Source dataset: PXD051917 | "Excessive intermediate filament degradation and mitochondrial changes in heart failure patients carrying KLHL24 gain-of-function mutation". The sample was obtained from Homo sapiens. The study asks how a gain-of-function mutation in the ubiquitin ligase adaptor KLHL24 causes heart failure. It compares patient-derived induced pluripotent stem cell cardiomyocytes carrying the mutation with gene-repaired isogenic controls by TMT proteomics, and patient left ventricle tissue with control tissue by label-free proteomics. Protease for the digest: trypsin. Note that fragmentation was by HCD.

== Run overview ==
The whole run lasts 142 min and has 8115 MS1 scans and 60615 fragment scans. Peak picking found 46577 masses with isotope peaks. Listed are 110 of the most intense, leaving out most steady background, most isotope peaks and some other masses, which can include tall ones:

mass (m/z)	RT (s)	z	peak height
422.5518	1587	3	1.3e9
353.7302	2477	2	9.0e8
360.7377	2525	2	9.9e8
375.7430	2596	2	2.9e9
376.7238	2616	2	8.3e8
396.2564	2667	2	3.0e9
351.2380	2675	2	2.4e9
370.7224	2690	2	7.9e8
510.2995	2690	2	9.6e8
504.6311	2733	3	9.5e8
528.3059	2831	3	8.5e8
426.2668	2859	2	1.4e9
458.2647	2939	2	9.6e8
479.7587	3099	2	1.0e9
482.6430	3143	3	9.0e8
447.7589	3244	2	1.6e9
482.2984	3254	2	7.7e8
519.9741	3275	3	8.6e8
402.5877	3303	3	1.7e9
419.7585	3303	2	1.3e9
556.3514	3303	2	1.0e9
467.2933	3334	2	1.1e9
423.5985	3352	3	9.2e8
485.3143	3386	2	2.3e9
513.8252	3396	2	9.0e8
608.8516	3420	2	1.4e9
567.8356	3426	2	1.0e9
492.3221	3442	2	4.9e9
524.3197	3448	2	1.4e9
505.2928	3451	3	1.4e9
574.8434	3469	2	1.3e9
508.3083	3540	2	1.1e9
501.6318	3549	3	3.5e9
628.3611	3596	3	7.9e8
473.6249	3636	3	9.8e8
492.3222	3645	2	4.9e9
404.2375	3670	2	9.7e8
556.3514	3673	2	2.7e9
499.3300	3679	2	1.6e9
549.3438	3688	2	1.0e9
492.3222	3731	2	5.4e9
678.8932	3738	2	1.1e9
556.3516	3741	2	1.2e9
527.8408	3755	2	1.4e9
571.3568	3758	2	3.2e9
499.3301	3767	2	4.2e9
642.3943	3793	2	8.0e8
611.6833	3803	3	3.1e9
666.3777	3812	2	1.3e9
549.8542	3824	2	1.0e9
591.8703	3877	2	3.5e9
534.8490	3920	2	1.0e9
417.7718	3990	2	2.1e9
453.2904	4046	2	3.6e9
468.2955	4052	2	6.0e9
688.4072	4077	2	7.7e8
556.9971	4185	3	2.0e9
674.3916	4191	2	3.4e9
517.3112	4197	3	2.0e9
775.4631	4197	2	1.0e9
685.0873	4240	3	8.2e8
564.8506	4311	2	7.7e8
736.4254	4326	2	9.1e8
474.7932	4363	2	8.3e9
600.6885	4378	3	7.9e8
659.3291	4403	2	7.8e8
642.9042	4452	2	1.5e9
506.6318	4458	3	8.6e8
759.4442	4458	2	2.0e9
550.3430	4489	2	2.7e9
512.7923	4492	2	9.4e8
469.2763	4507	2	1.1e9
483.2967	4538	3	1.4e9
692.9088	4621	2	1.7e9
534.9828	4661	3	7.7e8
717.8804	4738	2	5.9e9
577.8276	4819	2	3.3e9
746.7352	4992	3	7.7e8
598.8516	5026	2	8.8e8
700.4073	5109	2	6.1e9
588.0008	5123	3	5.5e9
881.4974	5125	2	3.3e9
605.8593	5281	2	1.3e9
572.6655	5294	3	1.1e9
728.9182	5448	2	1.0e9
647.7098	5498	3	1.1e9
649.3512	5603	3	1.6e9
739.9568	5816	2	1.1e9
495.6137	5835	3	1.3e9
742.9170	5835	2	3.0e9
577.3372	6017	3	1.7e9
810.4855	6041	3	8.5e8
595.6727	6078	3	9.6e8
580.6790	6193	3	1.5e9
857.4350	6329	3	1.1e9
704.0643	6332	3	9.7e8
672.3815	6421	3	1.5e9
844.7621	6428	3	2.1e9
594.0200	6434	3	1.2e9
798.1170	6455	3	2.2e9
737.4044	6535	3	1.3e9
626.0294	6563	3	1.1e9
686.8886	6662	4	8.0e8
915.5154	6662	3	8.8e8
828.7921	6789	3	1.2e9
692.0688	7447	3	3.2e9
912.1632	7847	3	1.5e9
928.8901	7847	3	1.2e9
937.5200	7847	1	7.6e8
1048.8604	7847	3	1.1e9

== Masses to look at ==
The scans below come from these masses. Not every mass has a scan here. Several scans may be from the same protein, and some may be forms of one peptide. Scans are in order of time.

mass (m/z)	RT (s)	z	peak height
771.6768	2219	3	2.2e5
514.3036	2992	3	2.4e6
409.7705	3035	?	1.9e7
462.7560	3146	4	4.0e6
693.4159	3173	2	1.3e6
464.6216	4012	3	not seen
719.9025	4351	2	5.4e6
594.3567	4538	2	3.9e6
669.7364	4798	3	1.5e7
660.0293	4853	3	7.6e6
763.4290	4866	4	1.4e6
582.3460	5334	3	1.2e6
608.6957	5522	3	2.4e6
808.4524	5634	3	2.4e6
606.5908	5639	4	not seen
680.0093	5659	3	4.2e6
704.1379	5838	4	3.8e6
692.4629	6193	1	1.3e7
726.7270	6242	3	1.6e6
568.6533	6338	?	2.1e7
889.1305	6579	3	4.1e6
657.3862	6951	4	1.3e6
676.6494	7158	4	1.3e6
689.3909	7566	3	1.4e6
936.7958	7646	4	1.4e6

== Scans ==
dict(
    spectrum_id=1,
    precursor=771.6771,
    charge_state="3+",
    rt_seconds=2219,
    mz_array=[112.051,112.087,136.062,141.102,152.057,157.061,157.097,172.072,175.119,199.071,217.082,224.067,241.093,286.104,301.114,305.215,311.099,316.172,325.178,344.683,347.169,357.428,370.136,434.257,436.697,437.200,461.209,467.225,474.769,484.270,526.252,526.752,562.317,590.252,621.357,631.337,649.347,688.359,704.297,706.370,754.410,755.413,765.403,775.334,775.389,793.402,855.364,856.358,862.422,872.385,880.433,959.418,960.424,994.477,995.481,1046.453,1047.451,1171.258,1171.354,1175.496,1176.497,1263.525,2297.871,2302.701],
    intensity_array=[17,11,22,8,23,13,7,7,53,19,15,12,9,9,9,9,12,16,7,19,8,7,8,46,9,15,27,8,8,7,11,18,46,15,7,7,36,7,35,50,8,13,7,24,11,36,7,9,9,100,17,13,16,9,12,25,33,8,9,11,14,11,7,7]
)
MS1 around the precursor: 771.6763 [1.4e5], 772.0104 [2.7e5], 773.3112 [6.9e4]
What it could be:
- (tmtpro)-EQSGSSNGSESSPANENGDR | 99%
Source protein: Ubiquitin carboxyl-terminal hydrolase 24 (USP24, Q9UPU5)
Labelled peaks: 112.09 (imm. R-17), 172.07 (int(NG)), 175.12 (y1), 199.07 (int(SE-18)), 217.08 (int(SE)), 301.11 (int(ENG)), 305.22 (tag ion), 347.17 (y3), 434.26 (b1), 436.70 (y8^2), 461.21 (y4), 562.32 (b2), 590.25 (y5), 621.36 (a3), 631.34 (b3-18), 649.35 (b3), 688.36 (b4-18), 704.30 (y6), 706.37 (b4), 765.40 (a5), 775.33 (y7), 775.39 (b5-18), 793.40 (b5), 855.36 (y8-17), 862.42 (b6-18), 872.39 (y8), 880.43 (b6), 959.42 (y9), 994.48 (b7), 1046.45 (y10), 1175.50 (y11), 1176.50 (y11 13C)

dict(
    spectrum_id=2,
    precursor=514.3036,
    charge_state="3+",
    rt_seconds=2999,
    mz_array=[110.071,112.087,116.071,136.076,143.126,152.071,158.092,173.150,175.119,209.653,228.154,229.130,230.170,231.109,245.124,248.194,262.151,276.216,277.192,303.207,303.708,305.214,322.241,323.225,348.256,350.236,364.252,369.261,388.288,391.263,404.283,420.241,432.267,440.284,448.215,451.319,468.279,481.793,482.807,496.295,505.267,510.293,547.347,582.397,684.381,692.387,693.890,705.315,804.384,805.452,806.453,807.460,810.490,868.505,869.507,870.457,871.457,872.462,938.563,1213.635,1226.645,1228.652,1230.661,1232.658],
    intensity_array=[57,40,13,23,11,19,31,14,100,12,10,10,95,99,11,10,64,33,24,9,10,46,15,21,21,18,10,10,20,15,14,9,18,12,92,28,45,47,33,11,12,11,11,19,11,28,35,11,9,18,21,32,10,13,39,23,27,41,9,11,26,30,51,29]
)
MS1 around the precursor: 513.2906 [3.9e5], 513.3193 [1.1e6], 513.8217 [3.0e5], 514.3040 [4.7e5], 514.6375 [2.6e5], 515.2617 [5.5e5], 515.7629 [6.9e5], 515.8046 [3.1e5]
What it could be:
- (tmtpro)-K(tmtpro)VAADGESR | 80%
Source protein: Protein bicaudal D homolog 2 (BICD2, Q8TD16), if the peptide is right
Labelled peaks: 112.09 (imm. R-17), 158.09 (y1-17), 175.12 (y1), 245.12 (y2-17), 262.15 (y2), 305.21 (tag ion), 369.26 (b1^2), 448.22 (y4), 547.35 (b5^2), 705.32 (y7), 804.38 (y8)

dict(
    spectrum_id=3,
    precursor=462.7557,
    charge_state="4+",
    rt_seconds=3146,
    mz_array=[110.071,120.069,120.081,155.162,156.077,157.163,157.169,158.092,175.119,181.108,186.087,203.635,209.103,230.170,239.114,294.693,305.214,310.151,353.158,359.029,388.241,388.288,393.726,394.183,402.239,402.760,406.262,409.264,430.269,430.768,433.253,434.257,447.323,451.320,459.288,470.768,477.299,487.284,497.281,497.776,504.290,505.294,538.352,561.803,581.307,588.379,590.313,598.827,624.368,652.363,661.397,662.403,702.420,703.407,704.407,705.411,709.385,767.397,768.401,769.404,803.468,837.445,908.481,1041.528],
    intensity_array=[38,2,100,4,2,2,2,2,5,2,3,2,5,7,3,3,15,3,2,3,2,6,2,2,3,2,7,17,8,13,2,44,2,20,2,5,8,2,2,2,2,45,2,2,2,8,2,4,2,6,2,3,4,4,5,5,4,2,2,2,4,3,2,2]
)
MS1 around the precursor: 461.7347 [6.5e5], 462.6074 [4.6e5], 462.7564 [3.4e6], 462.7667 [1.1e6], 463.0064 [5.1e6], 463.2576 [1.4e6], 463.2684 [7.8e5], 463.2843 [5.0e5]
What it could be:
- (tmtpro)-EAFGQAHTNHK(tmtpro) | 99%
Source protein: Protein bicaudal D homolog 2 (BICD2, Q8TD16)
Labelled peaks: 110.07 (imm. H), 120.08 (imm. F), 158.09 (int(GQ-28)), 181.11 (int(AH-28)), 186.09 (int(GQ)), 209.10 (int(AH)), 239.11 (int(HT)), 294.69 (y2^2), 305.21 (tag ion), 310.15 (int(AHT)), 353.16 (int(HTN)), 393.73 (y4-17^2), 394.18 (int(GQAH)), 402.24 (y4^2), 406.26 (a1), 434.26 (b1), 451.32 (y1), 470.77 (y5^2), 477.30 (a2), 487.28 (b2-18), 497.28 (y6-18^2), 497.78 (y6-17^2), 505.29 (b2), 561.80 (y7-17^2), 588.38 (y2), 590.31 (y8-17^2), 598.83 (y8^2), 624.37 (a3), 652.36 (b3), 702.42 (y3), 709.39 (b4), 803.47 (y4), 837.45 (b5), 908.48 (b6)

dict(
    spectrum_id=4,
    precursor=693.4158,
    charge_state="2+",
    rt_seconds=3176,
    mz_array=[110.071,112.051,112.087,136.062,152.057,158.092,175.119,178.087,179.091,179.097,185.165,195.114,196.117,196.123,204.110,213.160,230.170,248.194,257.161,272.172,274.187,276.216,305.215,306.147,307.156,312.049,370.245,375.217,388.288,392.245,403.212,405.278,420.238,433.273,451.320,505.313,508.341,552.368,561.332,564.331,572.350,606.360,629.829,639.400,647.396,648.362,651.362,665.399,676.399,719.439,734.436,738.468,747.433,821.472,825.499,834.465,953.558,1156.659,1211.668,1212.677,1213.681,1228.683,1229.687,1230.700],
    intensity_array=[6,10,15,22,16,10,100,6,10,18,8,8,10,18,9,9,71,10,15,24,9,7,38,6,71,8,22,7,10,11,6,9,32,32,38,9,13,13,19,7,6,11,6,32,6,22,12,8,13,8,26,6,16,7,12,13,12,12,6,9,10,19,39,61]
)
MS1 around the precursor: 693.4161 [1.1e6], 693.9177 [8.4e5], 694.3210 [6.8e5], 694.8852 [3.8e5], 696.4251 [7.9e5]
What it could be:
- (tmtpro)-QQSVSTK(tmtpro) | 99%
Source protein: Ubiquitin carboxyl-terminal hydrolase 24 (USP24, Q9UPU5)
Labelled peaks: 305.22 (tag ion), 405.28 (a1), 433.27 (b1), 451.32 (y1), 552.37 (y2), 561.33 (b2), 639.40 (y3), 648.36 (b3), 719.44 (a4), 738.47 (y4), 747.43 (b4), 825.50 (y5), 834.47 (b5), 953.56 (y6)

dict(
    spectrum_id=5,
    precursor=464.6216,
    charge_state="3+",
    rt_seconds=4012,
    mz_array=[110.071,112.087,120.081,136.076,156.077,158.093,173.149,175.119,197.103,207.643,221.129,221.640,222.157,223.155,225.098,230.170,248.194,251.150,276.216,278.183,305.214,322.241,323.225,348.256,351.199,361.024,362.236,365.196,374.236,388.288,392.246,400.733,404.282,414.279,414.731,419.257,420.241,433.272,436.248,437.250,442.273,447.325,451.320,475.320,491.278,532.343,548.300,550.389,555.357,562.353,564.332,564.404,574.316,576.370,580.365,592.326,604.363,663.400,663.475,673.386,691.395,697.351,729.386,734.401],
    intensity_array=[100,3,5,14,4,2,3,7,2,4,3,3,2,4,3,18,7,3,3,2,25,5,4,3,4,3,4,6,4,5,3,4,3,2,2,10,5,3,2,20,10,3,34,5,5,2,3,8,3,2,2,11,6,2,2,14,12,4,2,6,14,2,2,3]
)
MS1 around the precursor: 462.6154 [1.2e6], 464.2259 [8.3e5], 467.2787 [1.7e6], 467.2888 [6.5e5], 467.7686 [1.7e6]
What it could be:
- (tmtpro)-GLESHIK(tmtpro) | 98%
Source protein: Protein Njmu-R1 (C17orf75, Q9HAS0)
Labelled peaks: 110.07 (imm. H), 197.10 (int(SH-28)), 223.16 (int(HI-28)), 225.10 (int(SH)), 251.15 (int(HI)), 305.21 (tag ion), 362.24 (b1), 414.73 (b5^2), 447.33 (a2), 451.32 (y1), 475.32 (b2), 564.40 (y2), 576.37 (a3), 604.36 (b3), 663.40 (a4), 673.39 (b4-18), 691.40 (b4)

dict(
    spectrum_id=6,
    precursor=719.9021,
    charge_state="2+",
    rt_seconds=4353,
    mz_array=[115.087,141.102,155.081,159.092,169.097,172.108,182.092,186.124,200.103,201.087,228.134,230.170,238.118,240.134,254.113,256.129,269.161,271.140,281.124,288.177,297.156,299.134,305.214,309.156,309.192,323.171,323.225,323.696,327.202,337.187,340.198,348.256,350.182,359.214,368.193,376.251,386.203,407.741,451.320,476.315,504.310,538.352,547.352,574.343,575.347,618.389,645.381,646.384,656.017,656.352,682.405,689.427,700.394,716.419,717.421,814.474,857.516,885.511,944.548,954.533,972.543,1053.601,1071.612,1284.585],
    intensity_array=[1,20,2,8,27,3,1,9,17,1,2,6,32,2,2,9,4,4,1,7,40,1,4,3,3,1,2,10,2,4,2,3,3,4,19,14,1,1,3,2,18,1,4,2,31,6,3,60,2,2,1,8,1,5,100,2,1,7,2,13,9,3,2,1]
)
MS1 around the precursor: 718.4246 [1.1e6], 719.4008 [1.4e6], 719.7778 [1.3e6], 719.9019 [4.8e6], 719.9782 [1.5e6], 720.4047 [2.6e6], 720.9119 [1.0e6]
What it could be: none found

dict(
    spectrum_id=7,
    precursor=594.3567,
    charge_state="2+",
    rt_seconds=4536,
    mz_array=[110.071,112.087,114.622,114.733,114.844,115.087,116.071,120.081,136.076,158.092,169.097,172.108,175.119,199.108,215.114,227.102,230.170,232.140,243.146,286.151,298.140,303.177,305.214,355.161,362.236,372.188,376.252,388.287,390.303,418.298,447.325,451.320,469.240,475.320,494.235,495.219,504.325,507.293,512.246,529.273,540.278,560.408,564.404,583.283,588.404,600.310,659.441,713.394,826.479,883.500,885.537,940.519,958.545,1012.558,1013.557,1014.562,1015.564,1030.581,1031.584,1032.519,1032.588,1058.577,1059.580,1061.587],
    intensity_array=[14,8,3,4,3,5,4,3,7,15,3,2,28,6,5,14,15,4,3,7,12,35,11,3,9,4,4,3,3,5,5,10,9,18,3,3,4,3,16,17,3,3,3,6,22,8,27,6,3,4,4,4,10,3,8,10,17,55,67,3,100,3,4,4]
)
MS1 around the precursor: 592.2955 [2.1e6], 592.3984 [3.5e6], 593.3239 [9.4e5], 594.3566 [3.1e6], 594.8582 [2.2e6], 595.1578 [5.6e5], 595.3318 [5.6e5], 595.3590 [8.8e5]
What it could be:
- (tmtpro)-GLLAPEAGR | 99%
Source protein: Protein bicaudal D homolog 2 (BICD2, Q8TD16)
Labelled peaks: 112.09 (imm. R-17), 158.09 (y1-17), 175.12 (y1), 215.11 (y2-17), 232.14 (y2), 286.15 (y3-17), 298.14 (int(APE)), 303.18 (y3), 305.21 (tag ion), 355.16 (int(PEAG)), 362.24 (b1), 447.33 (a2), 475.32 (b2), 512.25 (y5-17), 529.27 (y5), 560.41 (a3), 583.28 (y6-17), 588.40 (b3), 600.31 (y6), 659.44 (b4), 713.39 (y7), 826.48 (y8), 885.54 (b6)

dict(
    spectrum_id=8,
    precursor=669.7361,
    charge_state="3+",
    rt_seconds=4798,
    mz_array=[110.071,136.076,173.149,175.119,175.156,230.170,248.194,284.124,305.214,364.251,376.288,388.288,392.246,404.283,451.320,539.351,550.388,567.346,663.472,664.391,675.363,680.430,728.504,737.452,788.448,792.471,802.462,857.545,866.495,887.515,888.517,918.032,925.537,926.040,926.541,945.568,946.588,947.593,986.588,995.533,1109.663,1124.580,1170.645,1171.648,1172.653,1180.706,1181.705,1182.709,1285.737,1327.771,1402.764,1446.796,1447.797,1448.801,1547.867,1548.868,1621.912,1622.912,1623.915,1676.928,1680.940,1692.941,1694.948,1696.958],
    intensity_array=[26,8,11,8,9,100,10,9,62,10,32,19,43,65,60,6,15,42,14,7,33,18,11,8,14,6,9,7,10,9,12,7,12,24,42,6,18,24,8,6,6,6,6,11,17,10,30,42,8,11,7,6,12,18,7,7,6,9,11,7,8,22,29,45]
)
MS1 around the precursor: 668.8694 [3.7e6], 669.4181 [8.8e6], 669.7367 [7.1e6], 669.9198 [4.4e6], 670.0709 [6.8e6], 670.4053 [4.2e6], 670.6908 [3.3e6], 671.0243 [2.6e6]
What it could be:
- (tmtpro)-VYIGEEEK(tmtpro)K(tmtpro) | 99%
Source protein: Phosphatidylinositol 5-phosphate 4-kinase type-2 gamma (PIP4K2C, Q8TBX8)
Labelled peaks: 136.08 (imm. Y), 305.21 (tag ion), 376.29 (a1), 404.28 (b1), 451.32 (y1), 539.35 (a2), 567.35 (b2), 664.39 (y6^2), 680.43 (b3), 737.45 (b4), 802.46 (y8^2), 866.50 (b5), 995.53 (b6), 1124.58 (b7), 1327.77 (y6)
Probable second peptide in the scan: (tmtpro)-SPADIVK(tmtpro) [z=2] - 550.39 (y2), 663.47 (y3), 675.36 (b4), 788.45 (b5), 887.52 (b6), 946.59 (y6)

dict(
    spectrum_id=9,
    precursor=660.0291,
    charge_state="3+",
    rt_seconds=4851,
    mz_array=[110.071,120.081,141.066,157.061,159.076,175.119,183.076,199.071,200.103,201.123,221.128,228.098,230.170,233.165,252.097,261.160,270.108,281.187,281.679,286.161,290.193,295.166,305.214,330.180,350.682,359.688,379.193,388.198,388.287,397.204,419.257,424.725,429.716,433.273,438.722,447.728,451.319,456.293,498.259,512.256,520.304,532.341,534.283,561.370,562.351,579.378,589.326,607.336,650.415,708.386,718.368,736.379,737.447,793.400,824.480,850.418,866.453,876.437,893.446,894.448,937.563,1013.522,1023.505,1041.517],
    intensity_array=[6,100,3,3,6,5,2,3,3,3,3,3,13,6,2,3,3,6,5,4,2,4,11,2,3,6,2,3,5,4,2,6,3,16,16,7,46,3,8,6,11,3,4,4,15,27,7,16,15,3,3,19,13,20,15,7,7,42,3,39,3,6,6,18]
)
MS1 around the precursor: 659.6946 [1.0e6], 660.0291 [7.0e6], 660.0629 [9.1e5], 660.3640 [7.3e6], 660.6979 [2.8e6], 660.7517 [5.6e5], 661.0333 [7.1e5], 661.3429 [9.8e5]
What it could be:
- (tmtpro)-QSSEGTFLSSAQK(tmtpro) | 99%
Source protein: Isoform 5 of TOM1-like protein 2 (TOM1L2, Q6ZVM7-5)
Labelled peaks: 120.08 (imm. F), 141.07 (int(GT-18)), 159.08 (int(GT)), 200.10 (int(AQ)), 201.12 (int(LS)), 233.17 (int(FL-28)), 261.16 (int(FL)), 281.68 (y2-17^2), 290.19 (y2^2), 305.21 (tag ion), 433.27 (b1), 451.32 (y1), 520.30 (b2), 561.37 (y2-18), 562.35 (y2-17), 579.38 (y2), 589.33 (b3-18), 607.34 (b3), 650.42 (y3), 708.39 (a4), 718.37 (b4-18), 736.38 (b4), 737.45 (y4), 793.40 (b5), 824.48 (y5), 866.45 (a6), 876.44 (b6-18), 894.45 (b6), 937.56 (y6), 1013.52 (a7), 1023.51 (b7-18), 1041.52 (b7)

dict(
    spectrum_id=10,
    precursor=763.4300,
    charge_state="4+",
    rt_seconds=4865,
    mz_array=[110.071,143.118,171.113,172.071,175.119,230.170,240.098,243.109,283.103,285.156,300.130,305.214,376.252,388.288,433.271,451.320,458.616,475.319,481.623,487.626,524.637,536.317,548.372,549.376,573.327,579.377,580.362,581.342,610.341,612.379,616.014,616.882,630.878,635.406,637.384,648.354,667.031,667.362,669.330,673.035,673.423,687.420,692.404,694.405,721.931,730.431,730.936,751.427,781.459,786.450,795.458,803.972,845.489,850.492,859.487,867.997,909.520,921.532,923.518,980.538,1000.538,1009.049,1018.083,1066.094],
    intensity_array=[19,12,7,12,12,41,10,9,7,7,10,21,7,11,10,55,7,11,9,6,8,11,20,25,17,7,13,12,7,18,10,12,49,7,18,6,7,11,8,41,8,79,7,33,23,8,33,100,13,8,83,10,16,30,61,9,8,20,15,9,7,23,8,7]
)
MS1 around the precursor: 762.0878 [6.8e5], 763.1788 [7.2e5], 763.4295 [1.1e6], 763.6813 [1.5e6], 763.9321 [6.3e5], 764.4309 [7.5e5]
What it could be:
- (tmtpro)-GLHPRPQAVLSEQQNGLAVGGGEK(tmtpro) | 99%
Source protein: Solute carrier family 38 member 10 (SLC38A10, Q9HBR0)
Labelled peaks: 110.07 (imm. H), 143.12 (int(AV-28)), 171.11 (int(AV)), 172.07 (int(NG)), 243.11 (int(QN)), 285.16 (int(NGL)), 300.13 (int(QNG)), 305.21 (tag ion), 433.27 (b5^2), 451.32 (y1), 458.62 (b10^3), 475.32 (b2), 487.63 (b11^3), 573.33 (b13^3), 580.36 (y2), 581.34 (b8^2), 612.38 (b3), 616.01 (b14^3), 630.88 (b9^2), 637.38 (y3), 673.04 (b16^3), 687.42 (b10^2), 694.41 (y4), 721.93 (b11-18^2), 730.94 (b11^2), 751.43 (y5), 795.46 (b12^2), 850.49 (y6), 859.49 (b13^2), 921.53 (y7), 923.52 (b14^2), 980.54 (b15^2), 1000.54 (b16-17^2), 1009.05 (b16^2)

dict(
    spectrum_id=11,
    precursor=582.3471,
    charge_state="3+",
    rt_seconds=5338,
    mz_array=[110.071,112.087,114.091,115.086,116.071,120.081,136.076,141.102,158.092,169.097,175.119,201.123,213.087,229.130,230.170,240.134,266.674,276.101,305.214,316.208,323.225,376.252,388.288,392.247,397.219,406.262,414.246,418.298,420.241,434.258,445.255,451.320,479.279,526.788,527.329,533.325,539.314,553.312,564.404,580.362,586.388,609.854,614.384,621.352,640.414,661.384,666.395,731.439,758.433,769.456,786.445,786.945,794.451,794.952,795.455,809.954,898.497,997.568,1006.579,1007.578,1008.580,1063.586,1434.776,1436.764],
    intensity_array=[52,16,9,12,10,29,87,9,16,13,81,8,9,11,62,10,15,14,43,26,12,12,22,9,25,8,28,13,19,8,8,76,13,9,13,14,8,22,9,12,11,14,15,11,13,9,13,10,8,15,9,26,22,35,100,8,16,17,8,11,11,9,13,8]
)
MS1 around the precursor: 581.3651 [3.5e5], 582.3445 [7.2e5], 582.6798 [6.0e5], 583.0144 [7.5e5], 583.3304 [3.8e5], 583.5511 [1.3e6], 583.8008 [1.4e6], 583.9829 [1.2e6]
What it could be:
- (tmtpro)-SSIRVEEIIPAAR | 99%
Source protein: Ubiquitin carboxyl-terminal hydrolase 24 (USP24, Q9UPU5)
Labelled peaks: 112.09 (imm. R-17), 158.09 (y1-17), 175.12 (y1), 229.13 (y2-17), 240.13 (int(PAA)), 305.21 (tag ion), 392.25 (b1), 397.22 (y4-17), 414.25 (y4), 479.28 (b2), 527.33 (y5), 553.31 (b7^2), 609.85 (b8^2), 640.41 (y6), 666.40 (b9^2), 731.44 (b4-17), 769.46 (y7), 898.50 (y8), 997.57 (y9)

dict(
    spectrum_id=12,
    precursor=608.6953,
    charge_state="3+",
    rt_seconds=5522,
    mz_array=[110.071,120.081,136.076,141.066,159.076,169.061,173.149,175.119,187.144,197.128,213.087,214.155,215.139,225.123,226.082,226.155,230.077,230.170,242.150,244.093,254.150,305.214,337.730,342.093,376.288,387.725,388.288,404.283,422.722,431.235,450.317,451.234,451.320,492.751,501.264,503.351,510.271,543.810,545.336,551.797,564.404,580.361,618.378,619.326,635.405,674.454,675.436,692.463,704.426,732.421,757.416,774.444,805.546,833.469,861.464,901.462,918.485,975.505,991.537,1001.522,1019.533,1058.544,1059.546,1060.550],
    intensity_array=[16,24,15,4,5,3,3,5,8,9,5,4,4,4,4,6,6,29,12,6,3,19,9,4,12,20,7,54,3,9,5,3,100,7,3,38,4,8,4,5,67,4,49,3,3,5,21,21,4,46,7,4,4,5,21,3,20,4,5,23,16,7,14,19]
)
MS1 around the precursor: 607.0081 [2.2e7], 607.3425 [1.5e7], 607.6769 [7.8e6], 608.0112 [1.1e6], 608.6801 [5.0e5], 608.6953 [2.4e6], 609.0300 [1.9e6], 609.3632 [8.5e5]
What it could be:
- (tmtpro)-VVDNEGTLQLK(tmtpro) | 99%
Source protein: WD repeat-containing protein 13 (WDR13, Q9H1Z4)
Labelled peaks: 141.07 (int(GT-18)), 159.08 (int(GT)), 187.14 (int(TL-28)), 197.13 (int(TL-18)), 214.16 (int(LQ-28)), 215.14 (int(TL)), 226.08 (int(NE-18)), 230.08 (int(DN)), 242.15 (int(LQ)), 244.09 (int(NE)), 305.21 (tag ion), 376.29 (a1), 404.28 (b1), 451.32 (y1), 503.35 (b2), 564.40 (y2), 618.38 (b3), 674.45 (y3-18), 675.44 (y3-17), 692.46 (y3), 704.43 (a4), 732.42 (b4), 805.55 (y4), 833.47 (a5), 861.46 (b5), 901.46 (b6-17), 918.49 (b6), 991.54 (a7), 1001.52 (b7-18), 1019.53 (b7)

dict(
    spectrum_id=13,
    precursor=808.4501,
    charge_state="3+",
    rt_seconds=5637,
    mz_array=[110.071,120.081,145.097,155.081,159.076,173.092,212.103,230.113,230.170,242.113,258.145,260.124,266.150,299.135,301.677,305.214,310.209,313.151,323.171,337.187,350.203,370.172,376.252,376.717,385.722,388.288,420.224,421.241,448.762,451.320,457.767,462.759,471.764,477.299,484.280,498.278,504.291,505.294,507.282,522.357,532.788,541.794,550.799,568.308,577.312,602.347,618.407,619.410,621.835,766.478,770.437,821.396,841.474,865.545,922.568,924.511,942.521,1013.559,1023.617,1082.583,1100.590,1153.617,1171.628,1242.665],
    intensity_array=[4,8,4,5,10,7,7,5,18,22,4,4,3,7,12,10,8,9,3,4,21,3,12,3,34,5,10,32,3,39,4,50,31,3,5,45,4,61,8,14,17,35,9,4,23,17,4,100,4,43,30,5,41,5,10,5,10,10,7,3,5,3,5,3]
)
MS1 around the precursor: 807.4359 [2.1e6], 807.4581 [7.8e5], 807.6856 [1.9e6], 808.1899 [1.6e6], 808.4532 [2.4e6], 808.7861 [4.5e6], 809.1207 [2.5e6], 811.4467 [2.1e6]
What it could be:
- (tmtpro)-AEPPAATASAASATGVFPAK(tmtpro) | 99%
Source protein: Cardiotrophin-1 (CTF1, Q16619)
Labelled peaks: 120.08 (imm. F), 145.10 (int(AT-28)), 155.08 (int(AT-18)), 159.08 (int(AS)), 173.09 (int(AT)), 212.10 (int(ASA-18)), 230.11 (int(ASA)), 242.11 (int(TAS-18)), 258.15 (int(TGV)), 260.12 (int(TAS)), 266.15 (int(PPA)), 305.21 (tag ion), 310.21 (y3^2), 337.19 (int(PPAA)), 376.25 (b1), 451.32 (y1), 477.30 (a2), 505.29 (b2), 522.36 (y2), 602.35 (b3), 619.41 (y3), 766.48 (y4), 770.44 (b5), 841.47 (b6), 865.55 (y5), 922.57 (y6), 924.51 (b7-18), 942.52 (b7), 1013.56 (b8), 1023.62 (y7), 1082.58 (b9-18), 1100.59 (b9), 1153.62 (b10-18), 1171.63 (b10), 1242.67 (b11)

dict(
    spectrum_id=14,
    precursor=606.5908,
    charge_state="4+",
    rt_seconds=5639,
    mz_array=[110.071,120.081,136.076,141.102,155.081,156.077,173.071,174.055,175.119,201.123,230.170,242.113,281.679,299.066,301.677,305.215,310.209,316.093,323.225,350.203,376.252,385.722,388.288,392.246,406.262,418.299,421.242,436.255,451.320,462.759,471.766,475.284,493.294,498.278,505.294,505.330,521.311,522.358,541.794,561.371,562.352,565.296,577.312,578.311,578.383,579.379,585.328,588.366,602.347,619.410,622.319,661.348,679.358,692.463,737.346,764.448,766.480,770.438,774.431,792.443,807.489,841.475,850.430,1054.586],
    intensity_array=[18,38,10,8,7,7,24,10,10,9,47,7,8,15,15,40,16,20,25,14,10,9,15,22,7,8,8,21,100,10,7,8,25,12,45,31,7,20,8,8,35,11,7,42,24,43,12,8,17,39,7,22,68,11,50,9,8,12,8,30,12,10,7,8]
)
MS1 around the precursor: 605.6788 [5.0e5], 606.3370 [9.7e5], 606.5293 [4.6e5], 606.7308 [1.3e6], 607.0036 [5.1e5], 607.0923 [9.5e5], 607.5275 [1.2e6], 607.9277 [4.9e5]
Same neutral mass as scan 13, in a different charge state and at about the same time. Recurring here: that scan's b3, b5, b6, y1, y2, y3, y3^2 and y4.
What it could be:
- (tmtpro)-AEPPAATASAASATGVFPAK(tmtpro) | 90%
Source protein: Cardiotrophin-1 (CTF1, Q16619)
Labelled peaks: 120.08 (imm. F), 305.22 (tag ion), 310.21 (y3^2), 376.25 (b1), 451.32 (y1), 505.29 (b2), 505.33 (y2-17), 522.36 (y2), 602.35 (b3), 619.41 (y3), 766.48 (y4), 770.44 (b5), 841.48 (b6)

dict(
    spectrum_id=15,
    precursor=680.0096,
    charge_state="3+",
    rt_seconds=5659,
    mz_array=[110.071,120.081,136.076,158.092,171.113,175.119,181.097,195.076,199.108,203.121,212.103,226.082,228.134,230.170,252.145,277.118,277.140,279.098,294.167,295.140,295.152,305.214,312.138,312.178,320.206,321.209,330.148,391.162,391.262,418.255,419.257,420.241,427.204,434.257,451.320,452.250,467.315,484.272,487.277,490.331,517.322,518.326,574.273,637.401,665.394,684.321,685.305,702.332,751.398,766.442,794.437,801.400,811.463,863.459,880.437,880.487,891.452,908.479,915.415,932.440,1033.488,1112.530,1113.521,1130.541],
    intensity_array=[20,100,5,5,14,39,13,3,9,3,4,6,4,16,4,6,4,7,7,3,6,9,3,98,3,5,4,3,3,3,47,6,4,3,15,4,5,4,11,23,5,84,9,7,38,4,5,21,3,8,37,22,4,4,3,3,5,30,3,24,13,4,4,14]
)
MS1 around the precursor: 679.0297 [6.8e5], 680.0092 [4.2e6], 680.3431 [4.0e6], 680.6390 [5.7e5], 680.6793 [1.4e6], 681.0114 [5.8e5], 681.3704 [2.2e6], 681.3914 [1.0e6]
What it could be:
- (tmtpro)-NVFENPTMVQFDHR | 99%
Source protein: Heme A synthase COX15 (COX15, Q7KZN9)
Labelled peaks: 110.07 (imm. H), 120.08 (imm. F), 158.09 (y1-17), 171.11 (int(PT-28)), 175.12 (y1), 181.10 (int(PT-18)), 199.11 (int(PT)), 212.10 (int(NP)), 228.13 (int(VQ)), 277.12 (int(FE)), 294.17 (y2-18), 295.15 (y2-17), 305.21 (tag ion), 312.14 (int(PTM-18)), 312.18 (y2), 330.15 (int(PTM)), 391.16 (int(FEN)), 391.26 (a1), 419.26 (b1), 427.20 (y3), 490.33 (a2), 518.33 (b2), 574.27 (y4), 637.40 (a3), 665.39 (b3), 684.32 (y5-18), 685.31 (y5-17), 702.33 (y5), 766.44 (a4), 794.44 (b4), 801.40 (y6), 880.49 (a5), 891.45 (b5-17), 908.48 (b5), 915.42 (y7-17), 932.44 (y7), 1033.49 (y8), 1112.53 (y9-18), 1113.52 (y9-17), 1130.54 (y9)

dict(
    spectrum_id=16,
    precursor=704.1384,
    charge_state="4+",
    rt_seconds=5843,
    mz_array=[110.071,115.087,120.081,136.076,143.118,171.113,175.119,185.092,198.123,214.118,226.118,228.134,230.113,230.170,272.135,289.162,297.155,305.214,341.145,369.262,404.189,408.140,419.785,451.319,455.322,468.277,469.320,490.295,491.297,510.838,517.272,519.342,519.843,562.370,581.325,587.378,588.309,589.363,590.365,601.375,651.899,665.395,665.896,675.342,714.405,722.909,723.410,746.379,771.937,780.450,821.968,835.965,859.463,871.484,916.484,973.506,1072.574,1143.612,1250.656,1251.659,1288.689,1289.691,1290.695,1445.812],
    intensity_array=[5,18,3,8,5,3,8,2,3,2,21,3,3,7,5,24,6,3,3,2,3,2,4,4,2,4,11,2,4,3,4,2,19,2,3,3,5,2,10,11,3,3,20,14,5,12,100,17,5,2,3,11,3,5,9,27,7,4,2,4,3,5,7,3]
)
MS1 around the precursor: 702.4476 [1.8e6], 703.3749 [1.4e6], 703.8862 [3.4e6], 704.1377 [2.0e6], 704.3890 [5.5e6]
What it could be:
- (tmtpro)-K(tmtpro)TVTYEDPQAVGGLASALDNR | 99%
Source protein: Isoform 5 of TOM1-like protein 2 (TOM1L2, Q6ZVM7-5) (or a close relative)
Labelled peaks: 136.08 (imm. Y), 143.12 (int(AV-28)), 171.11 (int(AV)), 175.12 (y1), 198.12 (int(PQ-28)), 214.12 (int(VGG)), 226.12 (int(PQ)), 228.13 (int(AVG)), 230.11 (int(ASA)), 272.14 (y2-17), 289.16 (y2), 297.16 (int(PQA)), 305.21 (tag ion), 341.15 (int(DPQ)), 369.26 (b1^2), 404.19 (y3), 408.14 (int(YED)), 419.79 (b2^2), 469.32 (b3^2), 510.84 (b4-18^2), 517.27 (y4), 519.84 (b4^2), 588.31 (y5), 601.38 (b5^2), 665.90 (b6^2), 675.34 (y6), 714.41 (b7-18^2), 723.41 (b7^2), 746.38 (y7), 771.94 (b8^2), 835.97 (b9^2), 859.46 (y8), 871.48 (b10^2), 916.48 (y9), 973.51 (y10), 1072.57 (y11), 1143.61 (y12), 1445.81 (b7)

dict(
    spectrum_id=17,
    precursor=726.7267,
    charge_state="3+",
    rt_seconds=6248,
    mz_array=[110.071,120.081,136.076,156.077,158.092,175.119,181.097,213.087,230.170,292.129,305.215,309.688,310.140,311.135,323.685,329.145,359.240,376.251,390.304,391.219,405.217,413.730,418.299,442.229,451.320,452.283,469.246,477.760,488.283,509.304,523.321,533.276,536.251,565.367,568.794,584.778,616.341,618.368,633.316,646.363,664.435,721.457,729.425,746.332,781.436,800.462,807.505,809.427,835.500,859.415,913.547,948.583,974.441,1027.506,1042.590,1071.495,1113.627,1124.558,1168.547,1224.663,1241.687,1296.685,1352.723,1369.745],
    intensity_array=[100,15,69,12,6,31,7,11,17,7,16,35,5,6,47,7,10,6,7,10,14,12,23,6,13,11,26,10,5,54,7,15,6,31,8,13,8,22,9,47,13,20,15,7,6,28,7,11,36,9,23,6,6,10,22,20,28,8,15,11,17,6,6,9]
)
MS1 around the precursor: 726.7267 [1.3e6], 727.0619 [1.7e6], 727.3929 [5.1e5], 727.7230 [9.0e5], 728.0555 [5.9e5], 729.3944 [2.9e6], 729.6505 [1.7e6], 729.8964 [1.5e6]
What it could be:
- (tmtpro)-FGHYQQAELALQEAIR | 99%
Source protein: Anaphase-promoting complex subunit 5 (ANAPC5, Q9UJX4)
Labelled peaks: 110.07 (imm. H), 120.08 (imm. F), 136.08 (imm. Y), 158.09 (y1-17), 175.12 (y1), 292.13 (int(YQ)), 305.22 (tag ion), 311.14 (int(QAE-18)), 323.69 (b3^2), 329.15 (int(QAE)), 359.24 (y3), 405.22 (b4^2), 442.23 (int(QAEL)), 452.28 (b1), 469.25 (b5^2), 488.28 (y4), 509.30 (b2), 533.28 (b6^2), 568.79 (b7^2), 616.34 (y5), 618.37 (a3), 633.32 (b8^2), 646.36 (b3), 729.43 (y6), 781.44 (a4), 800.46 (y7), 809.43 (b4), 913.55 (y8), 1042.59 (y9), 1113.63 (y10), 1224.66 (y11-17), 1241.69 (y11), 1352.72 (y12-17), 1369.75 (y12)

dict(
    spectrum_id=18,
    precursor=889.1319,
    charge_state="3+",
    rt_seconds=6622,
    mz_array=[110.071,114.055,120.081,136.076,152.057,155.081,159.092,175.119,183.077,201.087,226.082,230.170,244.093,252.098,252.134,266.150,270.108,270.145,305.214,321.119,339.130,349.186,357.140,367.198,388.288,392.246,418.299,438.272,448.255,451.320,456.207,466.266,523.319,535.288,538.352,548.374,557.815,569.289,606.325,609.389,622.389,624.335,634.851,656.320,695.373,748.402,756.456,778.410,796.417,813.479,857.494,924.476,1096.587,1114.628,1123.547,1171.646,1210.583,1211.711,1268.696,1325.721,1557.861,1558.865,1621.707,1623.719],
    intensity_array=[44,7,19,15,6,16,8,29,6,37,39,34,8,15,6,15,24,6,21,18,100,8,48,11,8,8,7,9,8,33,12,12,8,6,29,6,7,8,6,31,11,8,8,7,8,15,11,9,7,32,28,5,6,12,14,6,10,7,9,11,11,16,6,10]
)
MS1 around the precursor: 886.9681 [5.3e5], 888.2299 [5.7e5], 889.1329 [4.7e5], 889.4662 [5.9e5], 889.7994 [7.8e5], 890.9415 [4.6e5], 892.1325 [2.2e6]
What it could be:
- (ac)-ASSSVPPATVSAATAGPGPGFGFASK(tmtpro) | 90%
Source protein: Phosphatidylinositol 5-phosphate 4-kinase type-2 gamma (PIP4K2C, Q8TBX8)
Labelled peaks: 114.06 (b1), 120.08 (imm. F), 183.08 (b2-18), 201.09 (b2), 252.13 (int(PGP)), 266.15 (int(PPA)), 270.11 (b3-18), 270.15 (int(PAT)), 305.21 (tag ion), 357.14 (b4-18), 367.20 (int(PPAT)), 451.32 (y1), 456.21 (b5-18), 466.27 (int(PPATV)), 538.35 (y2), 557.82 (y8^2), 609.39 (y3), 634.85 (y10^2), 756.46 (y4), 813.48 (y5), 1096.59 (y21^2), 1114.63 (y8), 1171.65 (y9), 1268.70 (y10), 1325.72 (y11)

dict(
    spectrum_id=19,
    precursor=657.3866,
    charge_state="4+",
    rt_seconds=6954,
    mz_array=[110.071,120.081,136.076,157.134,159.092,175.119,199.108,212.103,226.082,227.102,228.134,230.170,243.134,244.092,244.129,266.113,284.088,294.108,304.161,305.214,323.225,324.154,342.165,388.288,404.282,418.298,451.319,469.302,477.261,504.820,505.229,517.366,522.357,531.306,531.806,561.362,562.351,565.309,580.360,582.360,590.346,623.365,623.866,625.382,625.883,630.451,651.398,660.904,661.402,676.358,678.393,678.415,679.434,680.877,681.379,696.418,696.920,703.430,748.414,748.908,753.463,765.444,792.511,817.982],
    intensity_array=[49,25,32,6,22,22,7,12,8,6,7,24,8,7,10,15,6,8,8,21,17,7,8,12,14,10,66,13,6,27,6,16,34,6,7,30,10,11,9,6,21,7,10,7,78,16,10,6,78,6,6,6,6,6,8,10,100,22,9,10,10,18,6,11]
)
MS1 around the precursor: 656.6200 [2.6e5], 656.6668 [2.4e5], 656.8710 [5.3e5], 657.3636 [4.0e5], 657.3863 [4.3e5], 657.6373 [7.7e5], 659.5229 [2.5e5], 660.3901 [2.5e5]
What it could be:
- (tmtpro)-K(tmtpro)AEALEAAIENLNEAK(tmtpro) | 99%
Source protein: Anaphase-promoting complex subunit 5 (ANAPC5, Q9UJX4)
Labelled peaks: 226.08 (int(EN-18)), 228.13 (int(NL)), 243.13 (int(LE)), 244.09 (int(EN)), 305.21 (tag ion), 451.32 (y1), 469.30 (b3^2), 504.82 (b4^2), 522.36 (y2), 561.36 (b5^2), 625.88 (b6^2), 651.40 (y3), 661.40 (b7^2), 696.92 (b8^2), 748.41 (y4-17), 753.46 (b9^2), 765.44 (y4), 817.98 (b10^2)
Probable second peptide in the scan: (tmtpro)-DGLLPENTFIVGYAR [z=3] - 175.12 (y1), 477.26 (b2), 565.31 (y5), 590.35 (b3), 678.39 (y6), 703.43 (b4)

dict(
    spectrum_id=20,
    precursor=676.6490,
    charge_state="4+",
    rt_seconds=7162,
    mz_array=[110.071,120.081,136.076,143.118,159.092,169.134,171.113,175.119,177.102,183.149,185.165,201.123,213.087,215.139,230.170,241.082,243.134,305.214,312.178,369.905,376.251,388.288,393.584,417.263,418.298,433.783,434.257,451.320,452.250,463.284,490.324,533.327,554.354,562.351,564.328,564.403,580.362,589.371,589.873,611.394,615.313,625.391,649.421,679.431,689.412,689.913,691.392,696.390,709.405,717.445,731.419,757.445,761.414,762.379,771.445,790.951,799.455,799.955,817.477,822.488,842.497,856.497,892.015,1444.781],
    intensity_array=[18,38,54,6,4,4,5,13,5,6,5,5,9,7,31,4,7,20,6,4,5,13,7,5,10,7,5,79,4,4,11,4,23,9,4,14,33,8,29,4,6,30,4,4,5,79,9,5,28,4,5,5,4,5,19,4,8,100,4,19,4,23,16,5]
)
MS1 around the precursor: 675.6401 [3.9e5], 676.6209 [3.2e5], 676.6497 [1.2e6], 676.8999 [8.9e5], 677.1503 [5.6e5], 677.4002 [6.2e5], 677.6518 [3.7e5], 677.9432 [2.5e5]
What it could be:
- (tmtpro)-EK(tmtpro)IQAAEYGLAVLEEK(tmtpro) | 99%
Source protein: Protein bicaudal D homolog 2 (BICD2, Q8TD16)
Labelled peaks: 136.08 (imm. Y), 143.12 (int(GL-28)), 171.11 (int(GL)), 215.14 (int(LE-28)), 243.13 (int(LE)), 305.21 (tag ion), 433.78 (b2^2), 434.26 (b1), 451.32 (y1), 490.32 (b3^2), 554.35 (b4^2), 562.35 (y2-18), 580.36 (y2), 589.87 (b5^2), 625.39 (b6^2), 689.91 (b7^2), 691.39 (y3-18), 709.41 (y3), 757.45 (y15^3), 771.45 (b8^2), 790.95 (b9-18^2), 799.96 (b9^2), 822.49 (y4), 856.50 (b10^2), 892.02 (b11^2)

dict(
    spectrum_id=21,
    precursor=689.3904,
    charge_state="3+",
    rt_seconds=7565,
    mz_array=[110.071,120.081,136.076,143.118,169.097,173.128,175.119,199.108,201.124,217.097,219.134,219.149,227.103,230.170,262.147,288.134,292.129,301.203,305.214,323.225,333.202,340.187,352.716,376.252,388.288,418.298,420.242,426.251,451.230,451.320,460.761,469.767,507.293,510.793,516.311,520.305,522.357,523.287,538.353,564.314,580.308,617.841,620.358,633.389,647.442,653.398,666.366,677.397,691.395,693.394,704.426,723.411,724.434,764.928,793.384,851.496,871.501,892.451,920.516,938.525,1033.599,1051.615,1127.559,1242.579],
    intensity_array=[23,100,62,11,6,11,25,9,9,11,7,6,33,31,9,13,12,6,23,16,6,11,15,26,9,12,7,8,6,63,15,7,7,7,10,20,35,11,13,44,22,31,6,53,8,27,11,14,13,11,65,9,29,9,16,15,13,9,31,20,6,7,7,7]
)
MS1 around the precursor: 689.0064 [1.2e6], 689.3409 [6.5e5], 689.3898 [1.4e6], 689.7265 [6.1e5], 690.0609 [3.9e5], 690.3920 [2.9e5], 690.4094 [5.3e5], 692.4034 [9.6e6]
What it could be:
- (tmtpro)-SAGLAFSLYQAMAK(tmtpro) | 98%
Source protein: Serpin H1 (SERPINH1, P50454)
Labelled peaks: 120.08 (imm. F), 136.08 (imm. Y), 173.13 (int(SL-28)), 201.12 (int(SL)), 292.13 (int(YQ)), 305.21 (tag ion), 451.32 (y1), 520.31 (b3), 522.36 (y2), 633.39 (b4), 653.40 (y3), 704.43 (b5), 724.43 (y4), 764.93 (y11-18^2), 851.50 (b6), 920.52 (b7-18), 938.53 (b7), 1033.60 (b8-18), 1051.62 (b8)

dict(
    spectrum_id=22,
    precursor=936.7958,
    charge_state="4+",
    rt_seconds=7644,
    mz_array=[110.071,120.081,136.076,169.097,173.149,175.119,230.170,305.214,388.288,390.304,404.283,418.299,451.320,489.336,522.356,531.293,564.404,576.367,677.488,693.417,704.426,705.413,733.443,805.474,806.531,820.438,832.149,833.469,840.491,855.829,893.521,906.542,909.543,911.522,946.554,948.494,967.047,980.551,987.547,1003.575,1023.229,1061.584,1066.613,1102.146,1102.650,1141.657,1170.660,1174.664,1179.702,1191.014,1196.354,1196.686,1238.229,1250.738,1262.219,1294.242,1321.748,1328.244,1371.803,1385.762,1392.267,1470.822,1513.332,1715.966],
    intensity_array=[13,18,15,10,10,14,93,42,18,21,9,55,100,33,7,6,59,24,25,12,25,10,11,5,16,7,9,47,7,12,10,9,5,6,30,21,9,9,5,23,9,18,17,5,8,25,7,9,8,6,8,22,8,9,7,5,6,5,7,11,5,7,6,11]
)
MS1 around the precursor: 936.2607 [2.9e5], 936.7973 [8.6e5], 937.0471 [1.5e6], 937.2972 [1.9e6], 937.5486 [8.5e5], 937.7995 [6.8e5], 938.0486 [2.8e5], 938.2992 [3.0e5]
What it could be:
- (tmtpro)-IASQELGPAVDK(tmtpro)DK(tmtpro)EALMEEILK(tmtpro) | 99%
Source protein: Protein bicaudal D homolog 2 (BICD2, Q8TD16)
Labelled peaks: 169.10 (int(PA)), 305.21 (tag ion), 390.30 (a1), 418.30 (b1), 451.32 (y1), 489.34 (b2), 564.40 (y2), 576.37 (b3), 677.49 (y3), 704.43 (b4), 805.47 (a5), 806.53 (y4), 832.15 (b15^3), 833.47 (b5), 855.83 (b16^3), 893.52 (b17^3), 906.54 (y10^2), 909.54 (b12^2), 946.55 (b6), 967.05 (b13^2), 1003.58 (b7), 1023.23 (b20^3), 1066.61 (y6), 1179.70 (y7), 1250.74 (y8), 1385.76 (b11)

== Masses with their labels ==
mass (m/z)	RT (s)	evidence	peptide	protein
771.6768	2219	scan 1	(tmtpro)-EQSGSSNGSESSPANENGDR	USP24
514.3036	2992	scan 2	(tmtpro)-K(tmtpro)VAADGESR (uncertain)	BICD2, if the peptide is right
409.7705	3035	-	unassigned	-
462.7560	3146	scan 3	(tmtpro)-EAFGQAHTNHK(tmtpro)	BICD2
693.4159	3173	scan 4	(tmtpro)-QQSVSTK(tmtpro)	USP24
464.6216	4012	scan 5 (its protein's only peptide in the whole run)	(tmtpro)-GLESHIK(tmtpro)	C17orf75 (rests on one peptide)
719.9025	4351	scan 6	unassigned	-
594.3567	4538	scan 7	(tmtpro)-GLLAPEAGR	BICD2
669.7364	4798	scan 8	(tmtpro)-VYIGEEEK(tmtpro)K(tmtpro)	PIP4K2C
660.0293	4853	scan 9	(tmtpro)-QSSEGTFLSSAQK(tmtpro)	TOM1L2
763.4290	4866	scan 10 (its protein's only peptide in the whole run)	(tmtpro)-GLHPRPQAVLSEQQNGLAVGGGEK(tmtpro)	SLC38A10 (rests on one peptide)
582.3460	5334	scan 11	(tmtpro)-SSIRVEEIIPAAR	USP24
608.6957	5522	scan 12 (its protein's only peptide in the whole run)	(tmtpro)-VVDNEGTLQLK(tmtpro)	WDR13 (rests on one peptide)
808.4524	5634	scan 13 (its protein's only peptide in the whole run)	(tmtpro)-AEPPAATASAASATGVFPAK(tmtpro)	CTF1 (rests on one peptide)
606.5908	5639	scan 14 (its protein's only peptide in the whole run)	(tmtpro)-AEPPAATASAASATGVFPAK(tmtpro)	CTF1 (rests on one peptide)
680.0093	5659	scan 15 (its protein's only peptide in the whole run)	(tmtpro)-NVFENPTMVQFDHR	COX15 (rests on one peptide)
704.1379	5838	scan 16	(tmtpro)-K(tmtpro)TVTYEDPQAVGGLASALDNR	TOM1L2 (or a close relative)
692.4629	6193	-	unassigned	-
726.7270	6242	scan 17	(tmtpro)-FGHYQQAELALQEAIR	ANAPC5
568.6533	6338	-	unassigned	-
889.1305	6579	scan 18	(ac)-ASSSVPPATVSAATAGPGPGFGFASK(tmtpro)	PIP4K2C
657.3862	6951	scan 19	(tmtpro)-K(tmtpro)AEALEAAIENLNEAK(tmtpro)	ANAPC5
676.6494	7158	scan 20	(tmtpro)-EK(tmtpro)IQAAEYGLAVLEEK(tmtpro)	BICD2
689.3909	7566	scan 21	(tmtpro)-SAGLAFSLYQAMAK(tmtpro)	SERPINH1
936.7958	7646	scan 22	(tmtpro)-IASQELGPAVDK(tmtpro)DK(tmtpro)EALMEEILK(tmtpro)	BICD2

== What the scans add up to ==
- Scans 1, 4 and 11: 3 peptides of Ubiquitin carboxyl-terminal hydrolase 24 (USP24, Q9UPU5). These scans cover residues 1304-1316, 1396-1402 and 2577-2596 of its 2620 residues.
- Scans 3, 7, 20 and 22: 4 peptides of Protein bicaudal D homolog 2 (BICD2, Q8TD16). These scans cover residues 39-54, 80-90, 589-597 and 656-678 of its 824 residues. Scan 2 may belong here too.
- Scans 8 and 18: 2 peptides of Phosphatidylinositol 5-phosphate 4-kinase type-2 gamma (PIP4K2C, Q8TBX8). These scans cover residues 2-27 and 252-260 of its 421 residues.
- Scans 9 and 16: 2 peptides of Isoform 5 of TOM1-like protein 2 (TOM1L2, Q6ZVM7-5). These scans cover residues 347-367 and 369-381 of its 483 residues. 1 of the peptides could also come from a close relative.
- Scans 17 and 19: 2 peptides of Anaphase-promoting complex subunit 5 (ANAPC5, Q9UJX4). These scans cover residues 314-329 and 683-698 of its 755 residues.